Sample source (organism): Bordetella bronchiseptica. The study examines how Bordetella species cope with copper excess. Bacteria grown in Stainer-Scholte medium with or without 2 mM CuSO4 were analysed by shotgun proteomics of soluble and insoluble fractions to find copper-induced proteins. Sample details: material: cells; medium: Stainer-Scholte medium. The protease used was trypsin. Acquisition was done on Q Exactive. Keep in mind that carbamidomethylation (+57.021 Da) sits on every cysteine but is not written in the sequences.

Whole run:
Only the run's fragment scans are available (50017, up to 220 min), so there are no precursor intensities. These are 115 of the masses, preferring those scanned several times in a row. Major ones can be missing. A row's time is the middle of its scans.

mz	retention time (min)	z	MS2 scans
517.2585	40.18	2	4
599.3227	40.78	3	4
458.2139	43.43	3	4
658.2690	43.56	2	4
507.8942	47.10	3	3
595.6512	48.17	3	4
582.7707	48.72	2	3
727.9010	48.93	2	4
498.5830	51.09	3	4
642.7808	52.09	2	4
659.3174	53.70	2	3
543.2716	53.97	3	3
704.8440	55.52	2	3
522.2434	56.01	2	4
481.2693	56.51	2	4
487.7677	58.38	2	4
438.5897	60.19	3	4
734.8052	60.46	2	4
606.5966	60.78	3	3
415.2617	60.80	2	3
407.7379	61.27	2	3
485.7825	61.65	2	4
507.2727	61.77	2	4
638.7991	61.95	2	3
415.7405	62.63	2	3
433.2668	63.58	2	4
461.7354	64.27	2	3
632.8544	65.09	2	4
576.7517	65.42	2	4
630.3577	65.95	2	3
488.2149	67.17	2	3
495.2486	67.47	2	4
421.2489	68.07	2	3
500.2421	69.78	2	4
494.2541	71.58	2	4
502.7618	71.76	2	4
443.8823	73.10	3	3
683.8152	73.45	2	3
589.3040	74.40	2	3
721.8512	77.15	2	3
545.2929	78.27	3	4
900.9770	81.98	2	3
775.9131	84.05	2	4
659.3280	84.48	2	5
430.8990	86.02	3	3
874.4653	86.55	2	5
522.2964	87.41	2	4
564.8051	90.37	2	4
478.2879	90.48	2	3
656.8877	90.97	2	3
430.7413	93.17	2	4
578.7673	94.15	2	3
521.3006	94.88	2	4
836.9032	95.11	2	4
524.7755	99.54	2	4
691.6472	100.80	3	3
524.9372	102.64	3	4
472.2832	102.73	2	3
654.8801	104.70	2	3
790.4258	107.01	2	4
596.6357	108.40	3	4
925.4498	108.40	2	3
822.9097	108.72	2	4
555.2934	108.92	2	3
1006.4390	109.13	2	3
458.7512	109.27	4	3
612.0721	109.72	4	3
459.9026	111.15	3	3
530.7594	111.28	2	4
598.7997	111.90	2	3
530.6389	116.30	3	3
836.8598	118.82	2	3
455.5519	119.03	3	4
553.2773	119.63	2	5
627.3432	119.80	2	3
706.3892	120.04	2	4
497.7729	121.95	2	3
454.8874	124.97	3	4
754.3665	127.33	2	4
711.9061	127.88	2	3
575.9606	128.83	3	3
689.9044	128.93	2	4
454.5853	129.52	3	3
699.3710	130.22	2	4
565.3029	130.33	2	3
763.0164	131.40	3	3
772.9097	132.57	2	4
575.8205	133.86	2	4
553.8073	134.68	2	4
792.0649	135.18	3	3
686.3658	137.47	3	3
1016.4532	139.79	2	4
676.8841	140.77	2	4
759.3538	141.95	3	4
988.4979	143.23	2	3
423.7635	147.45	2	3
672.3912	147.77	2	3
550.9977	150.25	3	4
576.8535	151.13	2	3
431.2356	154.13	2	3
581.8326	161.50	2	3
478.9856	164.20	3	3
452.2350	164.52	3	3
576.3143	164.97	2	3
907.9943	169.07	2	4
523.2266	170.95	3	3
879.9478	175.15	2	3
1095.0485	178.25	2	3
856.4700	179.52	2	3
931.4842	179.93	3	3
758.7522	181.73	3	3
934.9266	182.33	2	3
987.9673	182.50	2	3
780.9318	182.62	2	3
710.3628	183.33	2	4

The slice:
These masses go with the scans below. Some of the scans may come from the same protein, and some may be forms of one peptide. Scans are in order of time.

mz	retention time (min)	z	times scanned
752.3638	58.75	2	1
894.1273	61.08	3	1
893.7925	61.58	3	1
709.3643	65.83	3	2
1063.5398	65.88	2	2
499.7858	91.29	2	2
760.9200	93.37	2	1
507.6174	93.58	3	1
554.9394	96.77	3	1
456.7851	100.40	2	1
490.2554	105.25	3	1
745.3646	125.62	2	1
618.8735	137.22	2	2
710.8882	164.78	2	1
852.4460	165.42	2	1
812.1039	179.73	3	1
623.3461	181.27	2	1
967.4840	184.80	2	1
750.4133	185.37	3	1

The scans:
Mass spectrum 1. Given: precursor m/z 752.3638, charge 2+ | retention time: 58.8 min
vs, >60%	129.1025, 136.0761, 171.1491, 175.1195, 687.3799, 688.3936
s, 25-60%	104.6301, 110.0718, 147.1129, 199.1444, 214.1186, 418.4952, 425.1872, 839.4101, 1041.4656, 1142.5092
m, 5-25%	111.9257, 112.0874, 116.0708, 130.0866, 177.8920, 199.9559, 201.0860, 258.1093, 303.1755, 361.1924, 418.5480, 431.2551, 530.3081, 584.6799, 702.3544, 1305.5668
Peak identities:
110.07 → Imm-H
112.09 → Imm-R-NH3
136.08 → Imm-Y
171.15 → a2
175.12 → y1
199.14 → b2
303.18 → y3
530.31 → y5
702.35 → y7
839.41 → y8
1041.47 → y10
1142.51 → y11
1305.57 → y12
Leading candidate: VVYTSDHGDNLGAR [0.99]
Source protein: Choline-sulfatase (L490_4138, A0ABR4RIN7)

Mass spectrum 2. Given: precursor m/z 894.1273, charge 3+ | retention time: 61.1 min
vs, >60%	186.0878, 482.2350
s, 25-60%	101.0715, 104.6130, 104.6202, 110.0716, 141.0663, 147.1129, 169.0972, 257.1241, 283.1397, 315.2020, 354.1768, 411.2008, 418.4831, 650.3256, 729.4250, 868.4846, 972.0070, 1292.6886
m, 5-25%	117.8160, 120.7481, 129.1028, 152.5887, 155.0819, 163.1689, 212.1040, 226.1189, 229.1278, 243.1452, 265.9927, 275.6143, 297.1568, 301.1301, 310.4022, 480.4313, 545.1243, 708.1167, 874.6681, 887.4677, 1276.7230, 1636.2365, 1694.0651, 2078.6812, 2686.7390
Peak identities:
101.07 → Imm-Q
129.10 → y1-H2O
147.11 → y1
186.09 → b3
226.12 → internal PAG
229.13 → a4
257.12 → b4
283.14 → internal PGQ
297.16 → internal QPA
315.20 → y3
354.18 → b5
411.20 → internal GQQP
482.24 → b7
868.48 → y8
887.47 → y17(2+)
1292.69 → y12
Leading candidate: GGAAPAGQQPAPGQQAPAQQPAKQEPAK picked at isotope +1 [0.90]
Source protein: Multidrug efflux periplasmic linker protein BpeA (bpeA, A0ABR4R9J4)

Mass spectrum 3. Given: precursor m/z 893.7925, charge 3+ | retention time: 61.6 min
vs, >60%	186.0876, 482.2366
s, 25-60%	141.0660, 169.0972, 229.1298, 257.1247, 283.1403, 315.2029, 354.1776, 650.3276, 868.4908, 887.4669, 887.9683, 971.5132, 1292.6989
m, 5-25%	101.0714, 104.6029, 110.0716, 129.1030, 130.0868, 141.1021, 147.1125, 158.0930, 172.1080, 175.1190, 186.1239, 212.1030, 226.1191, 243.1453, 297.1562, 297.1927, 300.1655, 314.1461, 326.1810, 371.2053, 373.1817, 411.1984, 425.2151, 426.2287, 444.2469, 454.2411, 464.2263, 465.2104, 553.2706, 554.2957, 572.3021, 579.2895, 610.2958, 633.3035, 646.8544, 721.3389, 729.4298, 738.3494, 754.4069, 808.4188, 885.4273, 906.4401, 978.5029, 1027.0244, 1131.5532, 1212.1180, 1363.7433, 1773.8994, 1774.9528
Peak identities:
101.07 → Imm-Q
129.10 → y1-H2O
130.09 → y1-NH3
141.10 → internal AP-CO
147.11 → y1
158.09 → a3
169.10 → internal AP
186.09 → b3
226.12 → internal QP
229.13 → a4
257.12 → b4
283.14 → internal PGQ
297.16 → internal QPA
297.19 → y3-H2O
314.15 → internal GQQ
315.20 → y3
326.18 → a5
354.18 → b5
411.20 → internal GQQP
425.22 → b6
444.25 → y4
454.24 → a7
464.23 → b7-H2O
482.24 → b7
554.30 → y5-H2O
572.30 → y5
579.29 → internal PAGQQP
610.30 → b8
646.85 → y12(2+)
738.35 → b9
754.41 → y7-NH3
868.49 → y8
887.47 → y17(2+)
887.97 → y17(2+) iso1
906.44 → b11
971.51 → y19(2+)
1027.02 → y20-NH3(2+)
1212.12 → y24(2+)
1292.70 → y12
1363.74 → y13
Leading candidate: GGAAPAGQQPAPGQQAPAQQPAKQEPAK [0.99]
Source protein: Multidrug efflux periplasmic linker protein BpeA (bpeA, A0ABR4R9J4)

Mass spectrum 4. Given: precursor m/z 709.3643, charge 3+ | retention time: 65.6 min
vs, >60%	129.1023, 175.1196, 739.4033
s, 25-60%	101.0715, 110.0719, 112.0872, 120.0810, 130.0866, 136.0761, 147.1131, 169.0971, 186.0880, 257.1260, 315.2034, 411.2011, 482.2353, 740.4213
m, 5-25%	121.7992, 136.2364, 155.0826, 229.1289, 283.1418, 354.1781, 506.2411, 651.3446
Compared with scan 3, this peptide measures about 553.28 Da lighter. Recurring here: that scan's b3, b4, b5, b7, y1 and y3.
Peak identities:
101.07 → Imm-Q
129.10 → y1-H2O
130.09 → y1-NH3
147.11 → y1
186.09 → b3
229.13 → a4
257.13 → b4
283.14 → internal PGQ
315.20 → y3
354.18 → b5
411.20 → internal GQQP
482.24 → b7
Leading candidate: GGAAPAGQQPAPGQQAPAQQPAK [0.90]
Source protein: Multidrug efflux periplasmic linker protein BpeA (bpeA, A0ABR4R9J4)

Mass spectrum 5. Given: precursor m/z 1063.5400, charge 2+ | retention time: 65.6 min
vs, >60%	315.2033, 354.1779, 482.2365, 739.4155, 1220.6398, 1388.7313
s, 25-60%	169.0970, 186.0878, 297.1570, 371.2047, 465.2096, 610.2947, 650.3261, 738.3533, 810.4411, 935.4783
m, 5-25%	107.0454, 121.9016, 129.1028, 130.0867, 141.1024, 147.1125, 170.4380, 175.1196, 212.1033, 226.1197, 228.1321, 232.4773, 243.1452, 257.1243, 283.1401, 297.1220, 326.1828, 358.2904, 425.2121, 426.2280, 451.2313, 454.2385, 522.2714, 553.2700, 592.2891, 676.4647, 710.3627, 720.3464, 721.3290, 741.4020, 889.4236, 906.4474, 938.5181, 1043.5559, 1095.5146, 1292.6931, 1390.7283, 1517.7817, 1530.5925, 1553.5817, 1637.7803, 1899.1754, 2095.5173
Same neutral mass as scan 4, at another charge and at about the same time. Recurring here: that scan's b3, b4, b5, b7, y1 and y3.
Peak identities:
129.10 → y1-H2O
130.09 → y1-NH3
141.10 → internal AP-CO
147.11 → y1
169.10 → internal AP
186.09 → b3
226.12 → internal QP
257.12 → b4
283.14 → internal PGQ
297.16 → internal QPA
315.20 → y3
326.18 → a5
354.18 → b5
425.21 → b6
451.23 → internal PAPGQ
454.24 → a7
482.24 → b7
522.27 → internal PAQQP
592.29 → b8-H2O
610.29 → b8
710.36 → a9
720.35 → b9-H2O
721.33 → b9-NH3
738.35 → b9
739.42 → y7
810.44 → y8
889.42 → b11-NH3
906.45 → b11
935.48 → y19(2+)
1220.64 → y12
1388.73 → y14
Leading candidate: GGAAPAGQQPAPGQQAPAQQPAK [0.99]
Source protein: Multidrug efflux periplasmic linker protein BpeA (bpeA, A0ABR4R9J4)

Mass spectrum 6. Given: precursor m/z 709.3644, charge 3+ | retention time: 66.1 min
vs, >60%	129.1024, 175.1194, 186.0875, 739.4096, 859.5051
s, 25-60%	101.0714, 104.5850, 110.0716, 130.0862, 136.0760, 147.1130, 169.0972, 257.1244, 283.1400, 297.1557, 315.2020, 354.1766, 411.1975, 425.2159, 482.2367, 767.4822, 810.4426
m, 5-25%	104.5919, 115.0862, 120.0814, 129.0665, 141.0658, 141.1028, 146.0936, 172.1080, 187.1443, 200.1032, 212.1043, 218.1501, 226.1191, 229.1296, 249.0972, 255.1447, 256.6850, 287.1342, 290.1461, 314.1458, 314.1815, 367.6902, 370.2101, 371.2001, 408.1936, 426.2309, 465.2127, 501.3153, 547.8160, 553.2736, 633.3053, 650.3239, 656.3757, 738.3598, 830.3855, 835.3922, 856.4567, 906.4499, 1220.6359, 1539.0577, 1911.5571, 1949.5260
Same precursor as scan 4. Shared peaks include that scan's b3, b4, b5, b7, y1 and y3.
Peak identities:
101.07 → Imm-Q
129.10 → y1-H2O
130.09 → y1-NH3
147.11 → y1
186.09 → b3
200.10 → internal GAA
218.15 → y2
226.12 → internal PAG
229.13 → a4
257.12 → b4
283.14 → internal PGQ
297.16 → internal QPA
314.15 → internal GQQ
315.20 → y3
354.18 → b5
370.21 → y7(2+)
411.20 → internal GQQP
425.22 → b6
426.23 → y4-NH3
482.24 → b7
738.36 → b9
739.41 → y7
810.44 → y8
835.39 → b10
906.45 → b11
1220.64 → y12
Leading candidate: GGAAPAGQQPAPGQQAPAQQPAK [0.99]
Source protein: Multidrug efflux periplasmic linker protein BpeA (bpeA, A0ABR4R9J4)

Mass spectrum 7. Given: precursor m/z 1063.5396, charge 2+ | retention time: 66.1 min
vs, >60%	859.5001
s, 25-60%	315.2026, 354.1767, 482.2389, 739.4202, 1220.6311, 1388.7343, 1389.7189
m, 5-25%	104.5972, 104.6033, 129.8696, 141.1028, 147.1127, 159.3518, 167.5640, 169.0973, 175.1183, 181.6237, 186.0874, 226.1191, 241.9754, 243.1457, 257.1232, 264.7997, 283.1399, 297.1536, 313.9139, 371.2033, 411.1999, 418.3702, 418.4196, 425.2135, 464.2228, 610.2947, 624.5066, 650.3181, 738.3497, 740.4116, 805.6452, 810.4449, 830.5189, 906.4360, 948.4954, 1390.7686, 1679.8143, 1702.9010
The same precursor as scan 5. Shared peaks include that scan's b9, b11, y1, y3, y7, y8, y12 and y14.
Peak identities:
141.10 → internal AP-CO
147.11 → y1
169.10 → internal AP
186.09 → b3
226.12 → internal QP
257.12 → b4
283.14 → internal PGQ
297.15 → internal QPA
315.20 → y3
354.18 → b5
411.20 → internal GQQP
425.21 → b6
464.22 → b7-H2O
482.24 → b7
610.29 → b8
738.35 → b9
739.42 → y7
810.44 → y8
906.44 → b11
1220.63 → y12
1388.73 → y14
Leading candidate: GGAAPAGQQPAPGQQAPAQQPAK [0.99]
Source protein: Multidrug efflux periplasmic linker protein BpeA (bpeA, A0ABR4R9J4)

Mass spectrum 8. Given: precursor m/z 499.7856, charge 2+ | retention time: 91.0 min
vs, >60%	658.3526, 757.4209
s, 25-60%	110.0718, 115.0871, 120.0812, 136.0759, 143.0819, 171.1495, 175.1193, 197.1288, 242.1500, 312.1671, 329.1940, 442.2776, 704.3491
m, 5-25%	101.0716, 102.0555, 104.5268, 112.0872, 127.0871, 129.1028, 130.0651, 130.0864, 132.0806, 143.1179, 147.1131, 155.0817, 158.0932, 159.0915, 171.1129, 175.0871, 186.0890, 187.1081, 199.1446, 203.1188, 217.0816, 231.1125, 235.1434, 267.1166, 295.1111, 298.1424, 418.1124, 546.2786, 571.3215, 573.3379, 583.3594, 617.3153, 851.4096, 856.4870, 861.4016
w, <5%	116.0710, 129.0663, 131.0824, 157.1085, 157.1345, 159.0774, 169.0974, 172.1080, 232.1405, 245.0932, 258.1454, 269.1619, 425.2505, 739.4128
Peak identities:
102.06 → Imm-E
112.09 → Imm-R-NH3
115.09 → a2
127.09 → internal PG-CO
143.08 → b2
143.12 → internal AV-CO
155.08 → internal PG
157.11 → y1-H2O
158.09 → y1-NH3
169.10 → internal VS-H2O
171.11 → internal AV
171.15 → internal VV-CO
175.12 → y1
187.11 → internal VS
199.14 → internal VV
217.08 → internal SE
232.14 → y2
242.15 → b3
312.17 → y3-NH3
329.19 → y3
425.25 → y4-NH3
442.28 → y4
571.32 → y5
658.35 → y6
739.41 → y7-H2O
757.42 → y7
856.49 → y8
Leading candidate: AAVVSELPGR [0.99]
Source protein: Multidrug efflux periplasmic linker protein BpeA (bpeA, A0ABR4R9J4)

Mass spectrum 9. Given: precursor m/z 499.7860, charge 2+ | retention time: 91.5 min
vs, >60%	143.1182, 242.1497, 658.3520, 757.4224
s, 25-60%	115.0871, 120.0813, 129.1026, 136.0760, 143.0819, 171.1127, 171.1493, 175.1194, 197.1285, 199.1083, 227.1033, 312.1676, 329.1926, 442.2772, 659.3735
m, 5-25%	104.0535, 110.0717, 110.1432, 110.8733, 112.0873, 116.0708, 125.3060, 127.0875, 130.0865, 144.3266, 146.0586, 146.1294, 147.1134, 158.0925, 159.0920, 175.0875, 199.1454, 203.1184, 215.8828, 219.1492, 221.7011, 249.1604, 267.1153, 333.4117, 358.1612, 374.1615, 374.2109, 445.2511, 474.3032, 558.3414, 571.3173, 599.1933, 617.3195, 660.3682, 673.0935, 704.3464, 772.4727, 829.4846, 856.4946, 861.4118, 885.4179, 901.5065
The same precursor as scan 8. Shared peaks include scan 8's b3, y1, y3, y4, y5, y6, y7 and y8.
Peak identities:
112.09 → Imm-R-NH3
115.09 → a2
143.08 → b2
158.09 → y1-NH3
175.12 → y1
242.15 → b3
312.17 → y3-NH3
329.19 → y3
442.28 → y4
571.32 → y5
658.35 → y6
757.42 → y7
856.49 → y8
Leading candidate: AAVVSELPGR [0.99]
Source protein: Multidrug efflux periplasmic linker protein BpeA (bpeA, A0ABR4R9J4)

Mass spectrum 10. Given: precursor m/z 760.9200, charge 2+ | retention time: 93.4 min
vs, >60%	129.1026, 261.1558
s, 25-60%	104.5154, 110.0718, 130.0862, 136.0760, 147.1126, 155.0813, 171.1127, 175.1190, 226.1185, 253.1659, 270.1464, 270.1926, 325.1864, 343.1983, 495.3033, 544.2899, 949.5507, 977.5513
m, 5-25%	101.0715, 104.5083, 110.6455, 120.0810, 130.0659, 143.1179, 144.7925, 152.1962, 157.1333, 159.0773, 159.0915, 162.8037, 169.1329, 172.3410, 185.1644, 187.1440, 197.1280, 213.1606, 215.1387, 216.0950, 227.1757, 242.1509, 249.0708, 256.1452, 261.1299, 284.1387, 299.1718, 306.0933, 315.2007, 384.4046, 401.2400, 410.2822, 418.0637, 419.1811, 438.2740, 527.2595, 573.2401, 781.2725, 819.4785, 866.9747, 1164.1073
Peak identities:
101.07 → Imm-Q
129.10 → y1-H2O
130.09 → y1-NH3
147.11 → y1
159.09 → Imm-W
226.12 → internal PGA
253.17 → b2-NH3
261.16 → y2
270.19 → b2
299.17 → internal VQA
325.19 → internal PVQ
401.24 → b8-H2O(2+)
495.30 → b5
527.26 → y4-NH3
544.29 → y4
819.48 → b8
949.55 → a10
977.55 → b10
Leading candidate: IRPGAPVQASPWNK [0.90]
Source protein: Multidrug efflux periplasmic linker protein BpeA (bpeA, A0ABR4R9J4)

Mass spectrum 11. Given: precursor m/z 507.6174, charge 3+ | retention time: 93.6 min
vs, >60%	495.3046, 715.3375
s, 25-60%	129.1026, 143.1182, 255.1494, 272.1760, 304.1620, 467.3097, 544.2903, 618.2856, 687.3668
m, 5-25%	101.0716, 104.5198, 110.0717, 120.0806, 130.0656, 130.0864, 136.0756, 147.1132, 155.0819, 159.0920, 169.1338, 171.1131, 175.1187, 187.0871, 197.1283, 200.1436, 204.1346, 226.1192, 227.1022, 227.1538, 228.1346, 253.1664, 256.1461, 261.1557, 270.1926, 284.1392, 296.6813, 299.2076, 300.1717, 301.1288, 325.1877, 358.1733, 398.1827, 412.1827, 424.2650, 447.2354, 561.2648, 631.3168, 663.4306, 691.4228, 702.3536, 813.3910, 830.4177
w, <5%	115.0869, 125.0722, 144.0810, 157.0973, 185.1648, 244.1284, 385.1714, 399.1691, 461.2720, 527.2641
The same neutral mass as scan 10, in a different charge state and at about the same time. Recurring here: scan 10's b2, b5, y1, y2 and y4.
Peak identities:
101.07 → Imm-Q
129.10 → y1-H2O
130.09 → y1-NH3
147.11 → y1
159.09 → Imm-W
175.12 → b3-H2O(2+)
226.12 → internal PGA
244.13 → y2-NH3
253.17 → b2-NH3
261.16 → y2
270.19 → b2
296.68 → b6(2+)
325.19 → internal PVQ
398.18 → internal PWN
424.27 → b4
447.24 → y3
467.31 → a5
495.30 → b5
527.26 → y4-NH3
544.29 → y4
631.32 → y5
663.43 → a7
691.42 → b7
702.35 → y6
813.39 → y7-NH3
830.42 → y7
Leading candidate: IRPGAPVQASPWNK [0.99]
Source protein: Multidrug efflux periplasmic linker protein BpeA (bpeA, A0ABR4R9J4)

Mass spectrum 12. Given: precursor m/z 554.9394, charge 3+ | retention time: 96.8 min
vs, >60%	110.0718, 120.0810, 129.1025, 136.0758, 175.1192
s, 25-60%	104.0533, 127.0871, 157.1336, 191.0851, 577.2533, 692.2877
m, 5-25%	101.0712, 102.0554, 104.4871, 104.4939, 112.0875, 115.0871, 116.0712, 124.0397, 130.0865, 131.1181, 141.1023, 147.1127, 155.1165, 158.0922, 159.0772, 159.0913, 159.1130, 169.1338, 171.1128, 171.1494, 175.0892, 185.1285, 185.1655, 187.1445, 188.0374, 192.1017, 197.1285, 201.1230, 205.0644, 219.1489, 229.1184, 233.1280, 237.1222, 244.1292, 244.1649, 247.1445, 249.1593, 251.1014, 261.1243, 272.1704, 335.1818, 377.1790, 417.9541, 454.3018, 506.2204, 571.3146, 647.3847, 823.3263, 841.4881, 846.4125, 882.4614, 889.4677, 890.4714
Peak identities:
102.06 → Imm-E
104.05 → Imm-M
112.09 → Imm-R-NH3
155.12 → b3-H2O(2+)
158.09 → y1-NH3
171.15 → a2
175.12 → y1
377.18 → y3
506.22 → y4
577.25 → y5
692.29 → y6
823.33 → y7
Leading candidate: VVKEELAAMDAESDR [0.90]
Source protein: Maleate isomerase (maiA, A0ABR4RIG0)

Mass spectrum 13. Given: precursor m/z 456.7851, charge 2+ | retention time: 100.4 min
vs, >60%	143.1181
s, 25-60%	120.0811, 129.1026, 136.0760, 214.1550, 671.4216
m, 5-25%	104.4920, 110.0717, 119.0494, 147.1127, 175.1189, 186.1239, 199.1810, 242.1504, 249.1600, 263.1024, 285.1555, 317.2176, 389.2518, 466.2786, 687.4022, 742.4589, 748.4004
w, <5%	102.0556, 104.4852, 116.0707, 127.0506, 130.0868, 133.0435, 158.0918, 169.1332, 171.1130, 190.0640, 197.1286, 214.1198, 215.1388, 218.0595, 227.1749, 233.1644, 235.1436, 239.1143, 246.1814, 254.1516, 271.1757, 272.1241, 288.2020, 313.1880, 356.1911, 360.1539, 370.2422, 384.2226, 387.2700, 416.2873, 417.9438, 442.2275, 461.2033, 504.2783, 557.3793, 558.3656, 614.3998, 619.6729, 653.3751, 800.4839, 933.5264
Peak identities:
143.12 → a2
158.09 → y1-NH3
171.11 → b2
175.12 → y1
214.16 → a3
242.15 → b3
313.19 → b4
671.42 → y7
742.46 → y8
Leading candidate: LGAAGLLAAR [0.90]
Source protein: Peptidoglycan-binding domain protein (L490_0527, A0ABR4R7E4)
Apparently also in the isolation window: ILEAAVAVK (2+), giving y1 147.11, b2 227.17, y2 246.18, y3 317.22, y4 416.29, y6 558.37, y7 687.40, y8 800.48

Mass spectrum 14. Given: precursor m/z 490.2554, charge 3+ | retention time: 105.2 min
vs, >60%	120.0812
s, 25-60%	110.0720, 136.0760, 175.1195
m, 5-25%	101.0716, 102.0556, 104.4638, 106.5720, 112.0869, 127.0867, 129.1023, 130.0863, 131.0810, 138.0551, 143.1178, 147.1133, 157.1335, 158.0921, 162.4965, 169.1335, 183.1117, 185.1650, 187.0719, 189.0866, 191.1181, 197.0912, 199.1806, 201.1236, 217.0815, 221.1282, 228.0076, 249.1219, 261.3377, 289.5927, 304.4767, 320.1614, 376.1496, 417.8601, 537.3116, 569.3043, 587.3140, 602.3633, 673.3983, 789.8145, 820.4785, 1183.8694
Peak identities: no ion series assigned
Leading candidate: unknown

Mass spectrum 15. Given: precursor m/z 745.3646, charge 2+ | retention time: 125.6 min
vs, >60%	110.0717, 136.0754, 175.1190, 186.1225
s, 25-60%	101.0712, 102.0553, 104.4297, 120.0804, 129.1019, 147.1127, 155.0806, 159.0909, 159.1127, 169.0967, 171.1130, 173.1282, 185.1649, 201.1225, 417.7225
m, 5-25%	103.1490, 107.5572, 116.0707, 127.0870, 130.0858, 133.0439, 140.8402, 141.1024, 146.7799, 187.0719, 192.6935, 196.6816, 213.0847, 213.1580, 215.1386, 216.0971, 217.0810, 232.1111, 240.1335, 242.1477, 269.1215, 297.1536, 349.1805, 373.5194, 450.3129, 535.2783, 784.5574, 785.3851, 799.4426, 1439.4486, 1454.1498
Peak identities: no ion series assigned
Leading candidate: unidentified

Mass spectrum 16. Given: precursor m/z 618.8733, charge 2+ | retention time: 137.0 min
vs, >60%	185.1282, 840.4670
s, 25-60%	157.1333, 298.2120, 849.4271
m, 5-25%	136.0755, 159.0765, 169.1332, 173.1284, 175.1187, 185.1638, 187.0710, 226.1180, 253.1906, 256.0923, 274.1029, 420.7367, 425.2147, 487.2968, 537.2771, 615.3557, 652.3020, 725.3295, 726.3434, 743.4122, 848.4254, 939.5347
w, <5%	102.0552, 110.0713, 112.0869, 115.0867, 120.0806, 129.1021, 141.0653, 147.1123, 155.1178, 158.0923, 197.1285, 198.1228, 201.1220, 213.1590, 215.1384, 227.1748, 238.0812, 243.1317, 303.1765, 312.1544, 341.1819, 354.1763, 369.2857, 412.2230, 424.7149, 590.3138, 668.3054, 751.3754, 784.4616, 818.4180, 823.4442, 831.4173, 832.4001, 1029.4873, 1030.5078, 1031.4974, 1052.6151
Peak identities:
112.09 → Imm-R-NH3
157.13 → a2
158.09 → y1-NH3
169.13 → internal VP-CO
175.12 → y1
185.13 → b2
185.16 → internal LV-CO
197.13 → internal VP
198.12 → internal PQ-CO
213.16 → internal LV
226.12 → internal PQ
227.17 → internal LL
298.21 → b3
303.18 → y2
354.18 → internal PQQ
412.22 → y7-NH3(2+)
420.74 → y7(2+)
425.21 → internal PQQA
487.30 → y4
615.36 → y5
743.41 → y6
823.44 → y7-NH3
840.47 → y7
939.53 → y8
1052.62 → y9
Leading candidate: ALLVPQQALQR [0.99]
Source protein: Multidrug efflux periplasmic linker protein BpeA (bpeA, A0ABR4R9J4)
Apparently also in the isolation window: GESLPVDFTNR (2+), giving b2 187.07, b3 274.10, y4 537.28, y5 652.30, y6 751.38, y7 848.43

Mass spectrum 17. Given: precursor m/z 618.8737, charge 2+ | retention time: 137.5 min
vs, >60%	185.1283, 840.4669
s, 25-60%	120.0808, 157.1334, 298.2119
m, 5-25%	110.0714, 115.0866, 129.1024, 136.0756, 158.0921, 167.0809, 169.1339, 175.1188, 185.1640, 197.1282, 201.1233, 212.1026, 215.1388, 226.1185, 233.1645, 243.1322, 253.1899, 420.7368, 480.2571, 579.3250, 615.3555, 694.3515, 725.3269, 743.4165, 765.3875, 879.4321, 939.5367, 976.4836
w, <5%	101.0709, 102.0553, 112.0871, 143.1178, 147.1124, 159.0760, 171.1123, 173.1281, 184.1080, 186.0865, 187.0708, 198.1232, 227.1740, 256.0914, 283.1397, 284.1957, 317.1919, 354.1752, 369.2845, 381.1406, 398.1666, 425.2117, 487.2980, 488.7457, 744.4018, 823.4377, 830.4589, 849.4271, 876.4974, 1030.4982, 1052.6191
The same precursor as scan 16. The peaks in common include that scan's y1, y4, y5, y6, y7, y7(2+), y8 and y9.
Peak identities:
101.07 → Imm-Q
112.09 → Imm-R-NH3
157.13 → a2
158.09 → y1-NH3
169.13 → internal VP-CO
175.12 → y1
185.13 → b2
197.13 → internal VP
198.12 → internal PQ-CO
226.12 → internal PQ
227.17 → internal LL
298.21 → b3
354.18 → internal PQQ
420.74 → y7(2+)
425.21 → internal PQQA
487.30 → y4
615.36 → y5
743.42 → y6
823.44 → y7-NH3
840.47 → y7
939.54 → y8
1052.62 → y9
Leading candidate: ALLVPQQALQR [0.99]
Source protein: Multidrug efflux periplasmic linker protein BpeA (bpeA, A0ABR4R9J4)

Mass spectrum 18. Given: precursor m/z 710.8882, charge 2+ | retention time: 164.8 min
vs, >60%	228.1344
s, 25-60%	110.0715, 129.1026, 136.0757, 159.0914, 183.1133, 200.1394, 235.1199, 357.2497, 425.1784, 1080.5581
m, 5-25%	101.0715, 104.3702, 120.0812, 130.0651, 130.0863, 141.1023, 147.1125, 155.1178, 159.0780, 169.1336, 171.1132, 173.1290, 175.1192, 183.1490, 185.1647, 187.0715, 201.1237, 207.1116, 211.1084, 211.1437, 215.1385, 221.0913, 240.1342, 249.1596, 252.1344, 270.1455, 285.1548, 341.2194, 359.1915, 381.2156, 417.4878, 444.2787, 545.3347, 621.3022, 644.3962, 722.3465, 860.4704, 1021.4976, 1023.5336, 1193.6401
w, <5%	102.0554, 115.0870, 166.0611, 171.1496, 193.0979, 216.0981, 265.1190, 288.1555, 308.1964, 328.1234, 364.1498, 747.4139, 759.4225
Peak identities:
129.10 → y1-H2O
130.09 → y1-NH3
136.08 → Imm-Y
147.11 → y1
171.11 → internal LG
173.13 → internal VT-CO
183.11 → internal VT-H2O
183.15 → internal PI-CO
193.10 → internal GY-CO
200.14 → a2
201.12 → internal VT
211.11 → b2-NH3
211.14 → internal PI
221.09 → internal GY
228.13 → b2
265.12 → internal YT
270.15 → internal VTS-H2O
285.15 → internal NLG
288.16 → internal VTS
341.22 → b3
357.25 → y3
381.22 → b4-NH3
444.28 → y4
545.33 → y5
644.40 → y6
759.42 → y7
860.47 → y8
1023.53 → y9
1080.56 → y10
1193.64 → y11
Leading candidate: INLGYTDVTSPIK [0.99]
Source protein: Multidrug efflux periplasmic linker protein BpeA (bpeA, A0ABR4R9J4)

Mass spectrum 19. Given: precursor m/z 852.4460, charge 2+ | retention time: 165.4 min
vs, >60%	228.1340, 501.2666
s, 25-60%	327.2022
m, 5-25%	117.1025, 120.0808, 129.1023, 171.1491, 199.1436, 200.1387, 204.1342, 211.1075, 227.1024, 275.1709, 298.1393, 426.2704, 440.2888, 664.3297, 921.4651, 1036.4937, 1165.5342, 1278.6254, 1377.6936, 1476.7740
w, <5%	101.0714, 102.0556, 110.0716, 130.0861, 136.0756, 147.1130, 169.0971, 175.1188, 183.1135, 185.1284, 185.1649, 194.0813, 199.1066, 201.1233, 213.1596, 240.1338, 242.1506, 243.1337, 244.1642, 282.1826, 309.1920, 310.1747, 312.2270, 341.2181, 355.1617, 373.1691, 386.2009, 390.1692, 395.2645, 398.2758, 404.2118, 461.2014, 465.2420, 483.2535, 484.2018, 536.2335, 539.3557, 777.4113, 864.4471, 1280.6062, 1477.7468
Peak identities:
101.07 → Imm-Q
102.06 → Imm-E
129.10 → y1-H2O
130.09 → y1-NH3
136.08 → Imm-Y
147.11 → y1
171.15 → internal VV-CO
183.11 → internal SI-H2O
185.16 → internal VL-CO
199.11 → internal PE-CO
199.14 → internal VV
200.14 → a2
201.12 → internal SI
204.13 → y2
211.11 → b2-NH3
213.16 → internal VL
227.10 → internal PE
228.13 → b2
243.13 → internal LE
275.17 → y3
298.14 → internal PEA
309.19 → b3-H2O
310.17 → b3-NH3
312.23 → internal VVL
327.20 → b3
355.16 → internal PEAG
373.17 → internal DGSI
386.20 → y4-H2O
398.28 → a4
404.21 → y4
426.27 → b4
440.29 → internal QVVL
461.20 → internal YPEA
483.25 → y5-H2O
501.27 → y5
539.36 → b5
664.33 → y6
777.41 → y7
864.45 → y8
921.47 → y9
1036.49 → y10
1165.53 → y11
1278.63 → y12
1377.69 → y13
1476.77 → y14
Leading candidate: VQVVLEDGSIYPEAGK [0.99]
Source protein: Multidrug efflux periplasmic linker protein BpeA (bpeA, A0ABR4R9J4)

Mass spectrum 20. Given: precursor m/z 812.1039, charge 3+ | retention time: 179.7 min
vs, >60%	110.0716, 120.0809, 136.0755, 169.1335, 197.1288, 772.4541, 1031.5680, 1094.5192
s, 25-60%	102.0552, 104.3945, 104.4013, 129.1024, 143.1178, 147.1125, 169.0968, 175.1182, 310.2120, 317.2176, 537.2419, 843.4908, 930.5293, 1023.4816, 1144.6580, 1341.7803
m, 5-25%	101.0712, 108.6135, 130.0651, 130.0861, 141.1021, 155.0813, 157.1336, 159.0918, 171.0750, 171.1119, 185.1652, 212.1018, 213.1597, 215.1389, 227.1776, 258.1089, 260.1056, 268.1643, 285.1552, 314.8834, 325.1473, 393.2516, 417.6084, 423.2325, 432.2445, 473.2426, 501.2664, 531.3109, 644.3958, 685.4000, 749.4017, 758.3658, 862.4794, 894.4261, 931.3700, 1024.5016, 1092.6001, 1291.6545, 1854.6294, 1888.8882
Peak identities:
102.06 → Imm-E
110.07 → Imm-H
129.10 → y1-H2O
130.09 → y1-NH3
141.10 → internal AP-CO
143.12 → internal GL-CO
147.11 → y1
169.10 → internal AP
171.11 → internal GL
185.17 → internal VI-CO
197.13 → b2-H2O
213.16 → internal VI
215.14 → b2
258.11 → internal GEA
268.16 → b3-H2O
310.21 → internal PVI
317.22 → y3
423.23 → b4
432.24 → y4
531.31 → y5
644.40 → y6
772.45 → y8
843.49 → y9
930.53 → y10
1023.48 → b11
1031.57 → y11
1094.52 → b12
1144.66 → y12
Leading candidate: LTAHTAANGGEAPVITSAGALVDGLK [0.99]
Source protein: Maleate isomerase (maiA, A0ABR4RIG0)

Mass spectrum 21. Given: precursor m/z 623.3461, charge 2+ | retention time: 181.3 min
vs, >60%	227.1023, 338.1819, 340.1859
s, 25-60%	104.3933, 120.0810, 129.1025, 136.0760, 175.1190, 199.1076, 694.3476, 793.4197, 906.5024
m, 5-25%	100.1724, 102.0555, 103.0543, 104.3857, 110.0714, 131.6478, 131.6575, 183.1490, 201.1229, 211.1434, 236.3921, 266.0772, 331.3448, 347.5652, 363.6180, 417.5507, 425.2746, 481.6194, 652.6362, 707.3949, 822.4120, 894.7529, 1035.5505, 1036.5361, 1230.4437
Peak identities:
102.06 → Imm-E
136.08 → Imm-Y
175.12 → y1
183.15 → a2
199.11 → internal PE-CO
211.14 → b2
227.10 → internal PE
338.18 → y2
340.19 → b3
694.35 → y6
793.42 → y7
906.50 → y8
1035.55 → y9
Leading candidate: LPEIVAGLDYR [0.99]
Source protein: Maleate isomerase (maiA, A0ABR4RIG0)

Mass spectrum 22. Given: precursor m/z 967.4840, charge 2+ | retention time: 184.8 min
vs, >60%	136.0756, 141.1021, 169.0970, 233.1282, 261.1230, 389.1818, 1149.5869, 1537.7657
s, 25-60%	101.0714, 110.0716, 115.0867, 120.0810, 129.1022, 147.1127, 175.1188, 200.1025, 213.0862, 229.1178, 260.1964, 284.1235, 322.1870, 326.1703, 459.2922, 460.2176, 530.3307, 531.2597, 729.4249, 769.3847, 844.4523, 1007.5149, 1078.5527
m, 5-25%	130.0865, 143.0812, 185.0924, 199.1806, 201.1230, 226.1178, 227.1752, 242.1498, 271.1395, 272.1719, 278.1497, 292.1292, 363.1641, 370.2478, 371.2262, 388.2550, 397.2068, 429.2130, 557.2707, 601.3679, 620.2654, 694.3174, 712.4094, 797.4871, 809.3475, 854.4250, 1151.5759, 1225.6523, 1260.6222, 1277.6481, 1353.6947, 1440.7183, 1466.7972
Peak identities:
101.07 → Imm-Q
115.09 → internal AA-CO
129.10 → y1-H2O
130.09 → y1-NH3
136.08 → Imm-Y
141.10 → internal PA-CO
143.08 → internal AA
147.11 → y1
169.10 → internal PA
185.09 → internal DP-CO
200.10 → internal QA
201.12 → a2
213.09 → internal DP
229.12 → b2
233.13 → internal PY-CO
242.15 → internal QL
260.20 → y2
261.12 → internal PY
271.14 → internal QAA
284.12 → internal DPA
292.13 → internal YQ
326.17 → b3
363.16 → internal YQA
370.25 → y3-H2O
371.23 → y3-NH3
388.26 → y3
389.18 → internal PYQ
397.21 → b4
429.21 → internal PAPY
459.29 → y4
460.22 → internal APYQ
530.33 → y5
531.26 → internal PYQAA
557.27 → internal PAPYQ
601.37 → y6
694.32 → internal PYQAAY
729.42 → y7
769.38 → y14(2+)
844.45 → y8
1007.51 → y9
1078.55 → y10
1149.59 → y11
1260.62 → y12-NH3
1277.65 → y12
1440.72 → y13
1537.77 → y14
Leading candidate: IDPAPYQAAYDQAAAQLK [0.99]
Source protein: Multidrug efflux periplasmic linker protein BpeA (bpeA, A0ABR4R9J4)

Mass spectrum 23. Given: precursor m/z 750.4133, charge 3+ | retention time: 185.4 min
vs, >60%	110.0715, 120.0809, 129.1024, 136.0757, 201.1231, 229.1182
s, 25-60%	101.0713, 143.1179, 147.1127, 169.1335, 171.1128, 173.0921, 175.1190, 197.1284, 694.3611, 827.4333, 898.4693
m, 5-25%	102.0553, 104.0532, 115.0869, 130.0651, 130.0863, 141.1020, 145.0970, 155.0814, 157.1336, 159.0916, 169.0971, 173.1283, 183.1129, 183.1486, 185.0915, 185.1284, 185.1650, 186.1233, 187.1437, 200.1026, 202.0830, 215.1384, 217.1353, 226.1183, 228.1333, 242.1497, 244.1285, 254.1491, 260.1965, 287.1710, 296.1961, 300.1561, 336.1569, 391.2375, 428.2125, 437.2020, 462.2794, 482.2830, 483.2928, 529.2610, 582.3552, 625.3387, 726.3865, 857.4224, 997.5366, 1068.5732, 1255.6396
Peak identities:
101.07 → Imm-Q
102.06 → Imm-E
104.05 → Imm-M
129.10 → y1-H2O
130.09 → y1-NH3
136.08 → Imm-Y
147.11 → y1
201.12 → a2
226.12 → internal TAA-H2O
229.12 → b2
242.15 → internal AAV
244.13 → internal TAA
260.20 → y2
287.17 → internal TGK
296.20 → internal PVV
300.16 → b3
336.16 → internal TYA
391.24 → y3
428.21 → b4
437.20 → internal ATTY
462.28 → y4
529.26 → b5
625.34 → y5
726.39 → y6
827.43 → y7
898.47 → y8
997.54 → y9
1068.57 → y10
Leading candidate: VEAQTGKPVVTAAVATTYAMLK [0.99]
Source protein: Maleate isomerase (maiA, A0ABR4RIG0)

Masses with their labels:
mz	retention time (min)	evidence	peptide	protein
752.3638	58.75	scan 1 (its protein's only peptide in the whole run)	VVYTSDHGDNLGAR	Choline-sulfatase (A0ABR4RIN7) (rests on one peptide)
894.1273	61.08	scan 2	GGAAPAGQQPAPGQQAPAQQPAKQEPAK picked at isotope +1	bpeA
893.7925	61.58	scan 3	GGAAPAGQQPAPGQQAPAQQPAKQEPAK	bpeA
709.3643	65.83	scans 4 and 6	GGAAPAGQQPAPGQQAPAQQPAK	bpeA
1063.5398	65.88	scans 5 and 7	GGAAPAGQQPAPGQQAPAQQPAK	bpeA
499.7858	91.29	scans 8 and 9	AAVVSELPGR	bpeA
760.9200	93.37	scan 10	IRPGAPVQASPWNK	bpeA
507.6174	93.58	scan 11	IRPGAPVQASPWNK	bpeA
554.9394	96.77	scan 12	VVKEELAAMDAESDR	maiA
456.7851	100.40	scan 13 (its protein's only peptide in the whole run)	LGAAGLLAAR	Peptidoglycan-binding domain protein (A0ABR4R7E4) (rests on one peptide)
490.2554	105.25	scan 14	unassigned	-
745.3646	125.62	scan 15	unassigned	-
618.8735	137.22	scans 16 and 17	ALLVPQQALQR	bpeA
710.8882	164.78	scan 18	INLGYTDVTSPIK	bpeA
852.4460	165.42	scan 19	VQVVLEDGSIYPEAGK	bpeA
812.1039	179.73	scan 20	LTAHTAANGGEAPVITSAGALVDGLK	maiA
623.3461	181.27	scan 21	LPEIVAGLDYR	maiA
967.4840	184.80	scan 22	IDPAPYQAAYDQAAAQLK	bpeA
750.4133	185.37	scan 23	VEAQTGKPVVTAAVATTYAMLK	maiA

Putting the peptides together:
- Scans 2, 3, 4, 5, 6, 7, 8, 9, 10, 11, 16, 17, 18, 19 and 22: 8 peptides of Multidrug efflux periplasmic linker protein BpeA (bpeA, A0ABR4R9J4). These scans cover residues 71-80, 117-134, 190-202, 266-281, 327-337 and 388-429 of its 438 residues.
- Scans 12, 20, 21 and 23: 4 peptides of Maleate isomerase (maiA, A0ABR4RIG0). These scans cover residues 49-63, 99-124, 178-188 and 210-231 of its 250 residues.